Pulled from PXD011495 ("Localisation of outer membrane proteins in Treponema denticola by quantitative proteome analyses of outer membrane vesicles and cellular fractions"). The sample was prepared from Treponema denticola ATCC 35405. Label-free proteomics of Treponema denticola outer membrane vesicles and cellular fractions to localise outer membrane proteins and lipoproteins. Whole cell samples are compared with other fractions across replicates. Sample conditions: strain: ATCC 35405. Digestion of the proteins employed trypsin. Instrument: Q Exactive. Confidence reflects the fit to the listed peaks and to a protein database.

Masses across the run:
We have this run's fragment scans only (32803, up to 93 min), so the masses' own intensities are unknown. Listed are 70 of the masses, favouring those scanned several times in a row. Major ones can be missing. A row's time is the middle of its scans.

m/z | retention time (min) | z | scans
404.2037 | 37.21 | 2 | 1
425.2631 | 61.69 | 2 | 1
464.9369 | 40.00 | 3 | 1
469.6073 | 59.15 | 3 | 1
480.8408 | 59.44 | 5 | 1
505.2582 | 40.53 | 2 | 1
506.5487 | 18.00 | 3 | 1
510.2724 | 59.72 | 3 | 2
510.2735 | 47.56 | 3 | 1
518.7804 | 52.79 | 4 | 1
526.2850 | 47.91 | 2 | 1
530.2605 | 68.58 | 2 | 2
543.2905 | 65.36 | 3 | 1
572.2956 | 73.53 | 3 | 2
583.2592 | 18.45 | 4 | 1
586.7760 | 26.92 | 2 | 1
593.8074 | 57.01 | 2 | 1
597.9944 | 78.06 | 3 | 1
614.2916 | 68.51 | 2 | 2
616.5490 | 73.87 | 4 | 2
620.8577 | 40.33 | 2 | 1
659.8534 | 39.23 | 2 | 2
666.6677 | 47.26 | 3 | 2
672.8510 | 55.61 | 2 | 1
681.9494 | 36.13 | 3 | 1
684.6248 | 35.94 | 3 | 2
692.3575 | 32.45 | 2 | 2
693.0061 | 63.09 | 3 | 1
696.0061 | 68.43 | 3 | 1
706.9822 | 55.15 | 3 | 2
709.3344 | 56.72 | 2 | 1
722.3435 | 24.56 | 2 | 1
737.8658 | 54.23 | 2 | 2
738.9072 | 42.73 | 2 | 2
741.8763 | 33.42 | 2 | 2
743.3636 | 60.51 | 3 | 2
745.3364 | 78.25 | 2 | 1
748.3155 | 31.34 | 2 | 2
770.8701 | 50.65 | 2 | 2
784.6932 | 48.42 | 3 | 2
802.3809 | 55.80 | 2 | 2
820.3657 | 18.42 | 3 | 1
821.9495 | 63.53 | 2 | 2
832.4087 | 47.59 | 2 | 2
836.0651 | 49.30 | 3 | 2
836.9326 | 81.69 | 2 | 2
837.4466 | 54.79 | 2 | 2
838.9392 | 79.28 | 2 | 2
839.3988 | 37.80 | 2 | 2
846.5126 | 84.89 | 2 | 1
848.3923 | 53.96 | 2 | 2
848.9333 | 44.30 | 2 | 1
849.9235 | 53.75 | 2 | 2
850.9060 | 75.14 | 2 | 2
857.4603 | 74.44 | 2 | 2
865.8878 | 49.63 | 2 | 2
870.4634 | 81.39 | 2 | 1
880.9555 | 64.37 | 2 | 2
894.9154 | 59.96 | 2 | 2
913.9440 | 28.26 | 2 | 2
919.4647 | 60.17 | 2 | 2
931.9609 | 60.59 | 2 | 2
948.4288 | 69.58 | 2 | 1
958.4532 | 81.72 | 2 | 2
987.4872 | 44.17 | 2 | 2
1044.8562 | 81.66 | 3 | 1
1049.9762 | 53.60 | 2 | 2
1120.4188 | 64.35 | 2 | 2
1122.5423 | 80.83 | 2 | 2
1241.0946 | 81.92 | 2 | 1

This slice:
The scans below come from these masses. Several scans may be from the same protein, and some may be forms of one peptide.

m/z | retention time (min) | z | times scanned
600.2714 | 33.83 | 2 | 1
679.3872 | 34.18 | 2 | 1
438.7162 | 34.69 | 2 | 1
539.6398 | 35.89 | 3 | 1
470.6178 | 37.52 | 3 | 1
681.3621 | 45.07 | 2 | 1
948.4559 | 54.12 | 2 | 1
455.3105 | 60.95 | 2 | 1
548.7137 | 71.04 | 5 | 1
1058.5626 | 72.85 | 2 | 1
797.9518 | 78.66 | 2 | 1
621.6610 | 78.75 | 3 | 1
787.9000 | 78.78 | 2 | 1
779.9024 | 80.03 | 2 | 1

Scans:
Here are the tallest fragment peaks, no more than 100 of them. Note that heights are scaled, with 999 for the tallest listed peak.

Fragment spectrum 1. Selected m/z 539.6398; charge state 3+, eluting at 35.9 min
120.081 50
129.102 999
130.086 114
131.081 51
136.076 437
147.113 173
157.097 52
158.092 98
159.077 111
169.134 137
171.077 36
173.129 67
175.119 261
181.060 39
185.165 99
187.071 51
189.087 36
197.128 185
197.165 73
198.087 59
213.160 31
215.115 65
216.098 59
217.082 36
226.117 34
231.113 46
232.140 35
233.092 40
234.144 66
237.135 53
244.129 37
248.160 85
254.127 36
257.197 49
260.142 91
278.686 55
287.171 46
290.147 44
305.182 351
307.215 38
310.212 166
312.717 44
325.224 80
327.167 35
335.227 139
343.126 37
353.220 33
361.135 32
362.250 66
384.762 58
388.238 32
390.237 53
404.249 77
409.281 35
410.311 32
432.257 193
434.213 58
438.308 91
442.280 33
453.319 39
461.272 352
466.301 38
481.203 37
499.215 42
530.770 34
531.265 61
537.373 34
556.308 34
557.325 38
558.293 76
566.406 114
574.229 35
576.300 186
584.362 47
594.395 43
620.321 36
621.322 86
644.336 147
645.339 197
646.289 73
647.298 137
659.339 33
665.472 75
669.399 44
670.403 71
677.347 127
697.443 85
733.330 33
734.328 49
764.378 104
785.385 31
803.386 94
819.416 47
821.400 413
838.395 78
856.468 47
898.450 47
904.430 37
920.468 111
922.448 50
Fragment matches:
* 147.11 = y1 +K
* 248.16 = y2 +T
* 305.18 = y3 +G
* 404.25 = y4 +V
* 461.27 = y5 +G
* 576.30 = y6 +D
* 677.35 = y7 +T
* 764.38 = y8 +S
* 821.40 = y9 +G
* 920.47 = y10 +V
* 260.14 = b2 +MK
* 388.24 = b3 +K
* 584.36 = b5 +PV
* 697.44 = b6 +L
* 129.10 = y1-H2O
* 130.09 = y1-NH3
* 287.17 = y3-H2O
* 558.29 = y6-H2O
* 659.34 = y7-H2O
* 803.39 = y9-H2O
* 234.14 = b4-H2O 2+
* 226.12 = internal VGS-H2O
* 244.13 = internal VGS
* 310.21 = internal PVL
* 325.22 = internal KPV
* 361.14 = internal GSTD
* 409.28 = internal PVLV
* 438.31 = internal KPVL
* 453.32 = internal KKPV
* 466.30 = internal PVLVG
Proposed peptide: MKKPVLVGSTDGVGTK
Est. probability: 99%
Competing matches: none

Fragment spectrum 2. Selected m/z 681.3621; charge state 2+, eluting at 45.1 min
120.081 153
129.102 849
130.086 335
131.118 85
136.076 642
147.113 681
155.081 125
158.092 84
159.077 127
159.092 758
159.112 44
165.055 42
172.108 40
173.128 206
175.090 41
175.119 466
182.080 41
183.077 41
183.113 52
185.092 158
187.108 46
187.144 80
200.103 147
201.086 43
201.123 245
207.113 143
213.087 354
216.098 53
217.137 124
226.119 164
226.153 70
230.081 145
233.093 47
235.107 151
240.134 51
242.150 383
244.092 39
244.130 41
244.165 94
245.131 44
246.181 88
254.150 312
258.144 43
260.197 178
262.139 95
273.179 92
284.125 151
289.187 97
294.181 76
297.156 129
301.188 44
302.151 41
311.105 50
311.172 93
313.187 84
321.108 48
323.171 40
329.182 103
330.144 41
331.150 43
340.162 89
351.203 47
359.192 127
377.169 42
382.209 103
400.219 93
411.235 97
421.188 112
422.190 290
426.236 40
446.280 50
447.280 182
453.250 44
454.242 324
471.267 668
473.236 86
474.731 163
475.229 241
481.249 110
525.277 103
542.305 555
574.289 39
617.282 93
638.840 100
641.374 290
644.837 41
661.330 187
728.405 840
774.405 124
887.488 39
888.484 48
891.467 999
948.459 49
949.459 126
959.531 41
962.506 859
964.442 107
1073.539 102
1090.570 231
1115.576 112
Fragment matches: nothing assigned
Proposed peptide: none found

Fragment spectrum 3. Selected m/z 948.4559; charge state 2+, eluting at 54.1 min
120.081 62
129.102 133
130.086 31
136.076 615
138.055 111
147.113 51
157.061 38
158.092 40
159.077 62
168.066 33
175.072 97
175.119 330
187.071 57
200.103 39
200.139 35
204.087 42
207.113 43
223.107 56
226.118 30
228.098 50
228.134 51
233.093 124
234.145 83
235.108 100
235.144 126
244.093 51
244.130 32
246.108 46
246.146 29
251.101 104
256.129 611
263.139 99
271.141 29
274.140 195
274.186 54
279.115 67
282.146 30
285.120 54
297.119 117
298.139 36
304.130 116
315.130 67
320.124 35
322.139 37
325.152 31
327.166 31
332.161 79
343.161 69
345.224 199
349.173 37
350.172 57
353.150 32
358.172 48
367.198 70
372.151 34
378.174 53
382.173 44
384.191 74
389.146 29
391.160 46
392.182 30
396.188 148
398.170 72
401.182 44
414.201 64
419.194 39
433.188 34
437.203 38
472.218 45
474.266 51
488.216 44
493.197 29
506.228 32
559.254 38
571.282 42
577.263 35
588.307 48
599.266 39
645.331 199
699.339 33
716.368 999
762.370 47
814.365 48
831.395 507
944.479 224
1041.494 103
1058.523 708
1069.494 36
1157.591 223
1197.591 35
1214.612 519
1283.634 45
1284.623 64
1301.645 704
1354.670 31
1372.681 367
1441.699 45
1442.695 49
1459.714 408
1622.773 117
Fragment matches:
* 175.12 = y1 +R
* 274.19 = y2 +V
* 345.22 = y3 +A
* 474.27 = y4 +E
* 588.31 = y5 +N
* 645.33 = y6 +G
* 716.37 = y7 +A
* 831.40 = y8 +D
* 944.48 = y9 +I
* 1058.52 = y10 +N
* 1157.59 = y11 +V
* 1214.61 = y12 +G
* 1301.65 = y13 +S
* 1372.68 = y14 +A
* 1459.71 = y15 +S
* 1622.77 = y16 +Y
* 175.07 = b2 +SS
* 274.14 = b3 +V
* 437.20 = b4 +Y
* 158.09 = y1-NH3
* 571.28 = y5-NH3
* 699.34 = y7-NH3
* 814.37 = y8-NH3
* 1041.49 = y10-NH3
* 1197.59 = y12-NH3
* 1283.63 = y13-H2O
* 1284.62 = y13-NH3
* 1354.67 = y14-H2O
* 1441.70 = y15-H2O
* 1442.70 = y15-NH3
* 157.06 = b2-H2O
* 256.13 = b3-H2O
* 419.19 = b4-H2O
* 506.23 = b5-H2O
* 577.26 = b6-H2O
* 246.15 = a3
* 159.08 = internal SA
* 187.07 = internal DA
* 200.14 = internal NI-CO
* 223.11 = internal YS-CO
* 226.12 = internal SGV-H2O
* 228.10 = internal SAS-H2O
* 228.13 = internal NI
* 233.09 = internal YS-H2O
* 235.14 = internal VY-CO
* 244.09 = internal NE
* 244.13 = internal SGV
* 246.11 = internal SAS
* 251.10 = internal YS
* 263.14 = internal VY
* 271.14 = internal GVN
* 297.12 = internal NEA-H2O
* 304.13 = internal YSA-H2O
* 315.13 = internal NEA
* 322.14 = internal YSA
* 332.16 = internal SVY-H2O
* 343.16 = internal NID
* 350.17 = internal SVY
* 358.17 = internal SGVN
* 372.15 = internal AGNE
* 414.20 = internal NIDA
* 136.08 = imm. Y
Proposed peptide: SSVYSASGVNIDAGNEAVR
Est. probability: 99%
Competing matches: none

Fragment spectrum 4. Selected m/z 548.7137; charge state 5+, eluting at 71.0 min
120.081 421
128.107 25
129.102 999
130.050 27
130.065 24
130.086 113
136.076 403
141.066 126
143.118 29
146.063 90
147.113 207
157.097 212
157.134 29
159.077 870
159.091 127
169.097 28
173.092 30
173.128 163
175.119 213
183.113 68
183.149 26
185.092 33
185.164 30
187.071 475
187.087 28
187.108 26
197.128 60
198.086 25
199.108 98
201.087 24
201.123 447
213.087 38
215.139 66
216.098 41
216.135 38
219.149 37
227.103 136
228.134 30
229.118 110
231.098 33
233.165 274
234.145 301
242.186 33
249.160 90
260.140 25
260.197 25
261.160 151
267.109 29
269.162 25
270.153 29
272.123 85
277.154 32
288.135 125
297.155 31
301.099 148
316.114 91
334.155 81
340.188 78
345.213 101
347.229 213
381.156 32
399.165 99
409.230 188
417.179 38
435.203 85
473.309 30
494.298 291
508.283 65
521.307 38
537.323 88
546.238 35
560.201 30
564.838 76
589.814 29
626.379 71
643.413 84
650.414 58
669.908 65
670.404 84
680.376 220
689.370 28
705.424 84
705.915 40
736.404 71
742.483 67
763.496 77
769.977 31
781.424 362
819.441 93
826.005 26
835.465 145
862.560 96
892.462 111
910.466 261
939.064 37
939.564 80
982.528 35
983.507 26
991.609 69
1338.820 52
Fragment matches:
* 175.12 = y1 +R
* 409.23 = y3 +PH
* 537.32 = y4 +K
* 269.16 = y4 2+
* 650.41 = y5 +L
* 763.50 = y6 +L
* 862.56 = y7 +V
* 991.61 = y8 +E
* 564.84 = y9 2+ +H
* 1338.82 = y11 +PL
* 669.91 = y11 2+
* 705.42 = y12 2+ +A
* 826.01 = y14 2+ +LK
* 939.06 = y16 2+ +PE
* 626.38 = y16 3+
* 157.10 = b2 +GV
* 272.12 = b3 +D
* 129.10 = a2
* 340.19 = internal PEL
* 136.08 = imm. Y
* 670.40 = y11 2+ isotope
* 939.56 = y16 2+ isotope
Proposed peptide: GVDLNTVYPELKAPLHEVLLKPHR isolated at M+1
Est. probability: 98%
Competing matches: none

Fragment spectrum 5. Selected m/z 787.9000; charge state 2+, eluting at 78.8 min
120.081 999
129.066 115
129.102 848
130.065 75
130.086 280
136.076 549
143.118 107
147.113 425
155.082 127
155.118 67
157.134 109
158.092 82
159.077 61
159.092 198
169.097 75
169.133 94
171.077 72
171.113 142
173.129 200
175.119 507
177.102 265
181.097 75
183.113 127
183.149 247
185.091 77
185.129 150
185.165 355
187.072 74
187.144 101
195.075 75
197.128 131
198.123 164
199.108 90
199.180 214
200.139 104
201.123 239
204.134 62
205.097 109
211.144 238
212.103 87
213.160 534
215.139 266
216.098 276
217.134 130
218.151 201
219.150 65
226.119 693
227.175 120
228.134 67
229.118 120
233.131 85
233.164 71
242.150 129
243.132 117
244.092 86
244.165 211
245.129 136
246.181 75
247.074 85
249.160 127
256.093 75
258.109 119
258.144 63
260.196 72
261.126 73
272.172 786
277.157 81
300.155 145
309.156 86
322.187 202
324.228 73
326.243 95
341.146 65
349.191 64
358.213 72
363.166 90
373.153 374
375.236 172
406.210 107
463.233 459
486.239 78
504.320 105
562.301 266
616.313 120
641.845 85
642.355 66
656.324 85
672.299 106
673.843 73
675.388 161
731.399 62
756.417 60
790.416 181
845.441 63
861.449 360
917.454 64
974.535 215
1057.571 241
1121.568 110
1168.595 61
Fragment matches:
* 147.11 = y1 +K
* 218.15 = y2 +A
* 349.19 = y3 +M
* 406.21 = y4 +G
* 463.23 = y5 +G
* 562.30 = y6 +V
* 675.39 = y7 +I
* 790.42 = y8 +D
* 861.45 = y9 +A
* 974.54 = y10 +I
* 1121.57 = y11 +M(ox)
* 673.84 = y13 2+ +PQ
* 229.12 = b2 +LD
* 129.10 = y1-H2O
* 130.09 = y1-NH3
* 200.14 = y2-H2O
* 1057.57 = y11-CH4SO
* 616.31 = y12-H2O 2+
* 641.85 = y13-CH4SO 2+
* 201.12 = a2
Proposed peptide: LDPQM(ox)IADIVGGMAK
Est. probability: 99%
Competing matches: none

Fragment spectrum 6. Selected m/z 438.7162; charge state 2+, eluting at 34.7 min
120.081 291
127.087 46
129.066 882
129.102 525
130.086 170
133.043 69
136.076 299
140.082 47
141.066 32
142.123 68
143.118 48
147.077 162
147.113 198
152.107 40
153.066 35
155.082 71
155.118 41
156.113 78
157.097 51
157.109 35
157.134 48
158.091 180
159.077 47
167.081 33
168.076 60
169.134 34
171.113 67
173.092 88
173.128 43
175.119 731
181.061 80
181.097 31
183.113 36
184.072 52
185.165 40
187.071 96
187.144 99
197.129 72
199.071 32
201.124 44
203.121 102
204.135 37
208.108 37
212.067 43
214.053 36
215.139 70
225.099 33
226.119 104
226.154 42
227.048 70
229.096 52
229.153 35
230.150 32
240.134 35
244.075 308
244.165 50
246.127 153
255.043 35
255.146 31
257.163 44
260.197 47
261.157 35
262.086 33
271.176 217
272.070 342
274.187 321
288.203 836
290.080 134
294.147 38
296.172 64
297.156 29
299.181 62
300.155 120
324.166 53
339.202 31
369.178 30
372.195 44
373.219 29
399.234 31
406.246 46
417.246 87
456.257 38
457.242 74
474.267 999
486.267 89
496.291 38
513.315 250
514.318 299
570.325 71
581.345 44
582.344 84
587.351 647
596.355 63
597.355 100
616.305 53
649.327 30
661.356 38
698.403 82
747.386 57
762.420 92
Fragment matches:
* 175.12 = y1 +R
* 288.20 = y2 +L
* 417.25 = y3 +E
* 474.27 = y4 +G
* 587.35 = y5 +I
* 747.39 = y6 +C(cam)
* 290.08 = b2 +EC(cam)
* 157.11 = y1-H2O
* 158.09 = y1-NH3
* 271.18 = y2-NH3
* 399.23 = y3-H2O
* 456.26 = y4-H2O
* 457.24 = y4-NH3
* 570.33 = y5-NH3
* 272.07 = b2-H2O
* 262.09 = a2
* 300.16 = internal IGE
* 133.04 = imm. C(cam)
Proposed peptide: EC(cam)IGELR
Est. probability: 99%
Competing matches: none

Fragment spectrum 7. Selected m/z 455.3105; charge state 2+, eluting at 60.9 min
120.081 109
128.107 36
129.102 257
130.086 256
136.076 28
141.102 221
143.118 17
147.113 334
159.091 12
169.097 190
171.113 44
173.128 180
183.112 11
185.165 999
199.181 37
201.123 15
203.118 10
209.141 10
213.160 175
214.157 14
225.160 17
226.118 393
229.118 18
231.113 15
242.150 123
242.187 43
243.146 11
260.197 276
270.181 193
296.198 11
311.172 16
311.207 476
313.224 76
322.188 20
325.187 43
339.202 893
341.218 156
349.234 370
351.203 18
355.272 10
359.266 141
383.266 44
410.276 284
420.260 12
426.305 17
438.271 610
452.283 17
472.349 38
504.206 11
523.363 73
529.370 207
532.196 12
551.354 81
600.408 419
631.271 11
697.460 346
Fragment matches:
* 147.11 = y1 +K
* 260.20 = y2 +I
* 359.27 = y3 +V
* 472.35 = y4 +L
* 529.37 = y5 +G
* 600.41 = y6 +A
* 697.46 = y7 +P
* 349.23 = y7 2+
* 213.16 = b2 +VI
* 438.27 = b5 +PAG
* 551.35 = b6 +L
* 129.10 = y1-H2O
* 130.09 = y1-NH3
* 242.19 = y2-H2O
* 420.26 = b5-H2O
* 185.17 = a2
* 410.28 = a5
* 523.36 = a6
* 141.10 = internal PA-CO
* 143.12 = internal GL-CO
* 169.10 = internal PA
* 171.11 = internal GL
* 226.12 = internal PAG
* 242.15 = internal AGL
* 270.18 = internal GLV
* 339.20 = internal IPAG
* 341.22 = internal AGLV
* 383.27 = internal GLVI
Proposed peptide: VIPAGLVIK
Est. probability: 99%
Competing matches: none

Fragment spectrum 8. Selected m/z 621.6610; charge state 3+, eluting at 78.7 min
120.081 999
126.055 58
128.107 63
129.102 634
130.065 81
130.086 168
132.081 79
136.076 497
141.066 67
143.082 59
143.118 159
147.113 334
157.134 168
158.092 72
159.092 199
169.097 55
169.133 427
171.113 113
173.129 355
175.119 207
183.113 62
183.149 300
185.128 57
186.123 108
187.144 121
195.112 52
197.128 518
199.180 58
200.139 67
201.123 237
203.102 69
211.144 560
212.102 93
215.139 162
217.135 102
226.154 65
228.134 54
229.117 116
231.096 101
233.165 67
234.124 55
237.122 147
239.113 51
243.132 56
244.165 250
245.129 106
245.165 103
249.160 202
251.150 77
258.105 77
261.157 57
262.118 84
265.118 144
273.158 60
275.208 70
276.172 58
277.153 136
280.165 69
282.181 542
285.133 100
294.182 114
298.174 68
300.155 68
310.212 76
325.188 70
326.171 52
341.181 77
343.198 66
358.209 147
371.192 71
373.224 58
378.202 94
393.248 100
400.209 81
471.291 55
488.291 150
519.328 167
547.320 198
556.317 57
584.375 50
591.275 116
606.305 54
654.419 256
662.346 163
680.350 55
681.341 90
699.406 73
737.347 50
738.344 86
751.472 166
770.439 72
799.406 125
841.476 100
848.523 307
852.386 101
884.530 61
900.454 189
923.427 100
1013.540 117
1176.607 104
Fragment matches:
* 147.11 = y1 +K
* 244.17 = y2 +P
* 358.21 = y3 +N
* 471.29 = y4 +L
* 584.38 = y5 +I
* 699.41 = y6 +D
* 770.44 = y7 +A
* 841.48 = y8 +A
* 200.14 = b2 +KA
* 591.28 = b5 +EDF
* 738.34 = b6 +F
* 852.39 = b7 +N
* 923.43 = b8 +A
* 129.10 = y1-H2O
* 130.09 = y1-NH3
* 226.15 = y2-H2O
* 341.18 = y3-NH3
* 183.11 = b2-NH3
* 120.08 = imm. F
Proposed peptide: KAEDFFNAVAADILNPK
Est. probability: 99%
Competing matches: none

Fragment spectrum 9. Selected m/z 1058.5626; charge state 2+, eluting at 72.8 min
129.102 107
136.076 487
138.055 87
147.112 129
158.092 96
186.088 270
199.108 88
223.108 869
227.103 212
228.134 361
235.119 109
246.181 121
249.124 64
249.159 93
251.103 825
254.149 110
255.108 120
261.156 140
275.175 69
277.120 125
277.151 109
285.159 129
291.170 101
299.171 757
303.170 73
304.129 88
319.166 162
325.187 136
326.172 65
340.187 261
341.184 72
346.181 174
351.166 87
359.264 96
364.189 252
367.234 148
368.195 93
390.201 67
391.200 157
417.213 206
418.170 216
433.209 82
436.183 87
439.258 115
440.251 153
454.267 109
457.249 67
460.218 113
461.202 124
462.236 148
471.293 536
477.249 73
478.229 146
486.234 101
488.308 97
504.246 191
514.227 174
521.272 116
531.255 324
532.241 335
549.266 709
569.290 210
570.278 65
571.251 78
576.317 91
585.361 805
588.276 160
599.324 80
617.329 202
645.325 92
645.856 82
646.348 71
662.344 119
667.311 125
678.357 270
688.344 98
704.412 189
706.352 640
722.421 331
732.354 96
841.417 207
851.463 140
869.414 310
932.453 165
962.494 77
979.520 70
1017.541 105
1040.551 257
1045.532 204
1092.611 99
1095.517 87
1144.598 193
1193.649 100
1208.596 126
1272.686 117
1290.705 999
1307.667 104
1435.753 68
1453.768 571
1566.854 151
Fragment matches:
* 147.11 = y1 +K
* 246.18 = y2 +V
* 359.26 = y3 +I
* 488.31 = y4 +E
* 585.36 = y5 +P
* 722.42 = y6 +H
* 851.46 = y7 +E
* 979.52 = y8 +Q
* 1092.61 = y9 +L
* 1193.65 = y10 +T
* 1290.71 = y11 +P
* 645.86 = y11 2+
* 1453.77 = y12 +Y
* 1566.85 = y13 +I
* 251.10 = b2 +SY
* 364.19 = b3 +L
* 478.23 = b4 +N
* 549.27 = b5 +A
* 662.34 = b6 +I
* 129.10 = y1-H2O
* 704.41 = y6-H2O
* 962.49 = y8-NH3
* 1272.69 = y11-H2O
* 1435.75 = y12-H2O
* 460.22 = b4-H2O
* 461.20 = b4-NH3
* 531.26 = b5-H2O
* 532.24 = b5-NH3
* 645.33 = b6-NH3
* 223.11 = a2
* 521.27 = a5
* 158.09 = internal NA-CO
* 186.09 = internal NA
* 199.11 = internal PT
* 227.10 = internal PE
* 228.13 = internal LN
* 235.12 = internal HP
* 299.17 = internal LNA
* 340.19 = internal PEI
* 391.20 = internal YLN
* 439.26 = internal PEIV
* 440.25 = internal PTLQ
* 462.24 = internal YLNA
* 477.25 = internal HPEI
* 569.29 = internal PTLQE
* 706.35 = internal PTLQEH
* 136.08 = imm. Y
Proposed peptide: SYLNAIYPTLQEHPEIVK isolated at M+1
Est. probability: 99%
Competing matches: none

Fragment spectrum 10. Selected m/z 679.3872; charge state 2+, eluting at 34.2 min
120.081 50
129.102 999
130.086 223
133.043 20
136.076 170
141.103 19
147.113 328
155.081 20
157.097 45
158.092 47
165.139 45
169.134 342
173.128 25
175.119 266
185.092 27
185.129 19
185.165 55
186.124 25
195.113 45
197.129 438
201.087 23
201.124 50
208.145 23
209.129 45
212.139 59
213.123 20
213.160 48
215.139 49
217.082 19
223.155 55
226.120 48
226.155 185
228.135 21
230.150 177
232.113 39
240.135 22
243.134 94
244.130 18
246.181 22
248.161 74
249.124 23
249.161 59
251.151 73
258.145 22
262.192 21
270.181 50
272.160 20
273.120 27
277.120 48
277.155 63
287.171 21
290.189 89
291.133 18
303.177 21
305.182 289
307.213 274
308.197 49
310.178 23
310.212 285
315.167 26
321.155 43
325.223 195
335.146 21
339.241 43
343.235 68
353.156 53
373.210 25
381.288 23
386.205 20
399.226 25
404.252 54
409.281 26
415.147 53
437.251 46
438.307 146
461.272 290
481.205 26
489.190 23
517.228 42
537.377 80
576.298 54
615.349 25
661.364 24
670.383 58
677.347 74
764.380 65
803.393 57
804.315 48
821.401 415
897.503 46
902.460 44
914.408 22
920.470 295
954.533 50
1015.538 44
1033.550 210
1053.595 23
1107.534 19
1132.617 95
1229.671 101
Compared with scan 1, the neutral mass is about 259.14 Da lighter. Shared peaks include scan 1's y3, y4, y5, y6, y7, y8, y9 and y10. Shifted by that mass: that scan's b5 to 325.22 (b3 here), b6 to 438.31 (b4 here).
Fragment matches:
* 147.11 = y1 +K
* 248.16 = y2 +T
* 305.18 = y3 +G
* 404.25 = y4 +V
* 461.27 = y5 +G
* 576.30 = y6 +D
* 677.35 = y7 +T
* 764.38 = y8 +S
* 821.40 = y9 +G
* 920.47 = y10 +V
* 1033.55 = y11 +L
* 1132.62 = y12 +V
* 1229.67 = y13 +P
* 226.16 = b2 +KP
* 325.22 = b3 +V
* 438.31 = b4 +L
* 537.38 = b5 +V
* 897.50 = b9
* 954.53 = b10 +G
* 1053.60 = b11 +V
* 129.10 = y1-H2O
* 130.09 = y1-NH3
* 230.15 = y2-H2O
* 287.17 = y3-H2O
* 803.39 = y9-H2O
* 902.46 = y10-H2O
* 1015.54 = y11-H2O
* 208.15 = b2-H2O
* 209.13 = b2-NH3
* 307.21 = b3-H2O
* 308.20 = b3-NH3
* 670.38 = precursor-H2O 2+
* 157.10 = internal VG
* 169.13 = internal PV-CO
* 185.17 = internal VL-CO
* 197.13 = internal PV
* 213.16 = internal VL
* 217.08 = internal TD
* 226.12 = internal VGS-H2O
* 240.14 = internal VGT-H2O
* 244.13 = internal VGS
* 258.15 = internal VGT
* 270.18 = internal LVG
* 310.21 = internal PVL
* 315.17 = internal GVGT
* 409.28 = internal PVLV
Proposed peptide: KPVLVGSTDGVGTK
Est. probability: 99%
Competing matches: none

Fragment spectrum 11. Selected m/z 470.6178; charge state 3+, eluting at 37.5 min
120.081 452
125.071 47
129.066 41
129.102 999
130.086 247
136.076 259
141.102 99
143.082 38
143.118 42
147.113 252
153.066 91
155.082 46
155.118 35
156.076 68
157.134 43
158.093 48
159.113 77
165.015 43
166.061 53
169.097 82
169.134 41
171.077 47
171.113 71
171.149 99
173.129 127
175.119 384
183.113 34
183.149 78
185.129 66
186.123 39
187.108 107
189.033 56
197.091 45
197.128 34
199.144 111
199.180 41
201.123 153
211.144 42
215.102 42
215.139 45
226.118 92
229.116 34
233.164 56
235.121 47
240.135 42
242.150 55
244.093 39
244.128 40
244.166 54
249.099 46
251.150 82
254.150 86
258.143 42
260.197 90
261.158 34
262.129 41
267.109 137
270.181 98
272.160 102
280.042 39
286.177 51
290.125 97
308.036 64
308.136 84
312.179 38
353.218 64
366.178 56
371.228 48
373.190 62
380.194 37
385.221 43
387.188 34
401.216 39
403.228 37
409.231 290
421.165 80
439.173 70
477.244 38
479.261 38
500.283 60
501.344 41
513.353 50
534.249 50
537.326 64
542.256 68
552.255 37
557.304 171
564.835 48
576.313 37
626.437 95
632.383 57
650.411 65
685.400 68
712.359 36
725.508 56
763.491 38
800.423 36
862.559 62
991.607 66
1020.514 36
Fragment matches:
* 175.12 = y1 +R
* 312.18 = y2 +H
* 409.23 = y3 +P
* 537.33 = y4 +K
* 650.41 = y5 +L
* 763.49 = y6 +L
* 862.56 = y7 +V
* 991.61 = y8 +E
* 564.84 = y9 2+ +H
* 169.10 = b2 +AP
* 158.09 = y1-NH3
* 141.10 = a2
Proposed peptide: APLHEVLLKPHR
Est. probability: 99%
Competing matches: none
Probably mixed in: KFLGYDKGPVER, 3+, precursor 470.26. Ions: y3 403.23, y4 500.28, y5 557.30, y6 685.40, y7 800.42, y9 1020.51

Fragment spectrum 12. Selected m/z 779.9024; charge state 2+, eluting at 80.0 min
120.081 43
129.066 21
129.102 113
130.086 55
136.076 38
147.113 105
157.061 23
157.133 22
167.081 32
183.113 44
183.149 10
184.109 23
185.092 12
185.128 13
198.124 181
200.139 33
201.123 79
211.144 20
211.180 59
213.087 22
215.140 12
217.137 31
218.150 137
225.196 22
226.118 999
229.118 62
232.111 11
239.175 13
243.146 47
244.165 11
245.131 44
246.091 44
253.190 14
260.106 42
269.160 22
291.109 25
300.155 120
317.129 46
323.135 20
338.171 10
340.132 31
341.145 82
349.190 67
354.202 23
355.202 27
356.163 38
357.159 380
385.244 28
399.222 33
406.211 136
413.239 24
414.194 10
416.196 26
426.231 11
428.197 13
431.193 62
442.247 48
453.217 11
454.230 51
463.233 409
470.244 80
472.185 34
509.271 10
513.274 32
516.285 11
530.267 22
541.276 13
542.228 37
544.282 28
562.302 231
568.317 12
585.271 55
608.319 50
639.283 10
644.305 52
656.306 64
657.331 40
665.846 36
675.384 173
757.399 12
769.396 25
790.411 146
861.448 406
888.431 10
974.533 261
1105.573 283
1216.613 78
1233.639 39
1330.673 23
Relative to scan 5, the neutral mass is about 16.00 Da lighter. The peaks in common include that scan's y3, y4, y5, y6, y7, y8, y9 and y10. Shifted by that mass, divided by the ion's charge: scan 5's y11 to 1105.57, y13 2+ to 665.85.
Fragment matches:
* 147.11 = y1 +K
* 218.15 = y2 +A
* 349.19 = y3 +M
* 406.21 = y4 +G
* 463.23 = y5 +G
* 562.30 = y6 +V
* 675.38 = y7 +I
* 790.41 = y8 +D
* 861.45 = y9 +A
* 974.53 = y10 +I
* 1105.57 = y11 +M
* 1233.64 = y12 +Q
* 1330.67 = y13 +P
* 665.85 = y13 2+
* 229.12 = b2 +LD
* 454.23 = b4 +PQ
* 585.27 = b5 +M
* 769.40 = b7 +IA
* 129.10 = y1-H2O
* 130.09 = y1-NH3
* 200.14 = y2-H2O
* 544.28 = y11-H2O 2+
* 1216.61 = y12-NH3
* 608.32 = y12-H2O 2+
* 657.33 = y13-NH3 2+
* 201.12 = a2
* 426.23 = a4
* 157.13 = internal IA-CO
* 185.09 = internal DP-CO
* 185.13 = internal IA
* 198.12 = internal PQ-CO
* 213.09 = internal DP
* 217.14 = internal MI-CO
* 226.12 = internal PQ
* 232.11 = internal QM-CO
* 245.13 = internal MI
* 246.09 = internal GGM
* 260.11 = internal QM
* 300.16 = internal IAD
* 317.13 = internal GGMA
* 341.15 = internal DPQ
* 357.16 = internal PQM
* 399.22 = internal ADIV
* 413.24 = internal IADI
* 431.19 = internal MIAD
* 470.24 = internal PQMI
* 472.19 = internal DPQM
* 541.28 = internal PQMIA
* 656.31 = internal PQMIAD
Proposed peptide: LDPQMIADIVGGMAK
Est. probability: 99%
Competing matches: none

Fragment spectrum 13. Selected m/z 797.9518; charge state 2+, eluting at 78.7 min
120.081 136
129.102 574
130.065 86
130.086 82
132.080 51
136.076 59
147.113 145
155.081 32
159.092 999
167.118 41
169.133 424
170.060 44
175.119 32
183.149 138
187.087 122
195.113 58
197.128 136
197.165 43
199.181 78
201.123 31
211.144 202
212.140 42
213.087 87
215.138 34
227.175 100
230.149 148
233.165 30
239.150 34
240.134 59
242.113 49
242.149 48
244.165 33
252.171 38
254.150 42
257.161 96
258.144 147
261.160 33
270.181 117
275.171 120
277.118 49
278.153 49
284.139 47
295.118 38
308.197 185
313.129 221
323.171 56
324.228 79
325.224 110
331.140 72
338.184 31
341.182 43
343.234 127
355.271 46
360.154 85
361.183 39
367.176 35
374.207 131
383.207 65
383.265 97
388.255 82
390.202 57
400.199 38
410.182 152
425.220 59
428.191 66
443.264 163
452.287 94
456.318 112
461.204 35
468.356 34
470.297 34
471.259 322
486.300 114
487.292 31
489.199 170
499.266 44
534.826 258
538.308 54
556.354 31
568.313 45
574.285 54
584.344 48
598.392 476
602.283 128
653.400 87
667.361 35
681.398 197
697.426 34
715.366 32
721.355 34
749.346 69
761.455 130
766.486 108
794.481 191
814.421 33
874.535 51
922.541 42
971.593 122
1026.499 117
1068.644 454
Fragment matches:
* 147.11 = y1 +K
* 275.17 = y2 +Q
* 388.26 = y3 +I
* 598.39 = y5 +PL
* 761.46 = y6 +Y
* 874.54 = y7 +L
* 971.59 = y8 +P
* 486.30 = y8 2+
* 1068.64 = y9 +P
* 534.83 = y9 2+
* 331.14 = b3 +GSW
* 428.19 = b4 +P
* 129.10 = y1-H2O
* 130.09 = y1-NH3
* 257.16 = y2-H2O
* 258.14 = y2-NH3
* 313.13 = b3-H2O
* 410.18 = b4-H2O
* 400.20 = a4
* 308.20 = internal PPL
* 324.23 = internal PLI
* 374.21 = internal PLY
* 383.21 = internal WPV
* 452.29 = internal PLIQ
* 471.26 = internal PPLY
* 487.29 = internal LYPL
* 568.31 = internal PPLYP
* 584.34 = internal PLYPL
* 681.40 = internal PPLYPL
* 697.43 = internal PLYPLI
* 136.08 = imm. Y
* 159.09 = imm. W
Proposed peptide: GSWPVPPLYPLIQK
Est. probability: 99%
Competing matches: none

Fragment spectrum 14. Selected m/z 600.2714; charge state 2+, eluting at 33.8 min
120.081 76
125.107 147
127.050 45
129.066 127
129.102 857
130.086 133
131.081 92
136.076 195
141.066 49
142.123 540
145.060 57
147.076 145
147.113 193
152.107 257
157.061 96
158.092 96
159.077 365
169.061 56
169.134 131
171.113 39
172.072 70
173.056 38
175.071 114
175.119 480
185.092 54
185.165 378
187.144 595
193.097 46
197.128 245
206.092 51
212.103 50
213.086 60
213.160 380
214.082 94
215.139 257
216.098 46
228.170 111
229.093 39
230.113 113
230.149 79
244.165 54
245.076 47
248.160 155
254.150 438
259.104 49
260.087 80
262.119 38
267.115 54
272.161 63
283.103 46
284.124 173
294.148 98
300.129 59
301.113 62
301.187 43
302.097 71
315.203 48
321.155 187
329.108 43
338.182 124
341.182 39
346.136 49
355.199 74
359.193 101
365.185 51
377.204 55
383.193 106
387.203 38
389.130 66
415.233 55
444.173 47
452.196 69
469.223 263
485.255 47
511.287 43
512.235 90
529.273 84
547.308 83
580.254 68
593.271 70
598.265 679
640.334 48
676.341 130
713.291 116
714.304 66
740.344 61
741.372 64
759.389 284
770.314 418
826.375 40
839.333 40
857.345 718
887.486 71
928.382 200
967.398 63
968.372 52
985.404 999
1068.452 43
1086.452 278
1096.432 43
Fragment matches:
* 175.12 = y1 +R
* 338.18 = y2 +Y
* 469.22 = y3 +M
* 598.27 = y4 +E
* 713.29 = y5 +D
* 770.31 = y6 +G
* 857.35 = y7 +S
* 928.38 = y8 +A
* 985.40 = y9 +G
* 1086.45 = y10 +T
* 215.14 = b2 +LT
* 272.16 = b3 +G
* 158.09 = y1-NH3
* 321.16 = y2-NH3
* 452.20 = y3-NH3
* 580.25 = y4-H2O
* 839.33 = y7-H2O
* 967.40 = y9-H2O
* 968.37 = y9-NH3
* 197.13 = b2-H2O
* 254.15 = b3-H2O
* 187.14 = a2
* 244.17 = a3
* 127.05 = internal SG-H2O
* 129.07 = internal GA
* 131.08 = internal TG-CO
* 141.07 = internal TG-H2O
* 145.06 = internal SG
* 159.08 = internal TG
* 173.06 = internal GD
* 212.10 = internal TGA-H2O
* 216.10 = internal GAS
* 230.11 = internal TGA
* 245.08 = internal DE
* 260.09 = internal SGD
* 302.10 = internal GDE
* 389.13 = internal SGDE
* 136.08 = imm. Y
Proposed peptide: LTGASGDEMYR
Est. probability: 99%
Competing matches: none
Probably mixed in: VLVKPDAVETK, 2+, precursor 599.86. Ions: y1 147.11, b2 213.16, y2 248.16, y3 377.20, y5 547.31, y7 759.39, y8 887.49

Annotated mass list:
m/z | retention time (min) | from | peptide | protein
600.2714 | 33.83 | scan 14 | LTGASGDEMYR | purM
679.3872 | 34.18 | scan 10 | KPVLVGSTDGVGTK | purM
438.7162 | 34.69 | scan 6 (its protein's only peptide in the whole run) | EC(cam)IGELR | secE (rests on one peptide)
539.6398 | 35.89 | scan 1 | MKKPVLVGSTDGVGTK | purM
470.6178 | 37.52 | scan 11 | APLHEVLLKPHR | purM
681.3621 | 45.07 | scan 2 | unlabelled | -
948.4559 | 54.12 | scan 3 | SSVYSASGVNIDAGNEAVR | purM
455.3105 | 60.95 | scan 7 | VIPAGLVIK | purM
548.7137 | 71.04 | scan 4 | GVDLNTVYPELKAPLHEVLLKPHR isolated at M+1 | purM
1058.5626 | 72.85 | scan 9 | SYLNAIYPTLQEHPEIVK isolated at M+1 | purM
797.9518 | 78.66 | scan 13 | GSWPVPPLYPLIQK | purM
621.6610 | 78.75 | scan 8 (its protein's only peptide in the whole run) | KAEDFFNAVAADILNPK | DUF304 domain-containing protein (Q73JX6) (rests on one peptide)
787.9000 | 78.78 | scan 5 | LDPQM(ox)IADIVGGMAK | purM
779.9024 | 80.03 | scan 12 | LDPQMIADIVGGMAK | purM

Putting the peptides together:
- Scans 1, 3, 4, 5, 7, 9, 10, 11, 12, 13 and 14: 10 peptides of Phosphoribosylformylglycinamidine cyclo-ligase (purM, Q73N89). These scans cover residues 24-42, 75-90, 134-148, 223-264, 281-289 and 293-317 of its 366 residues.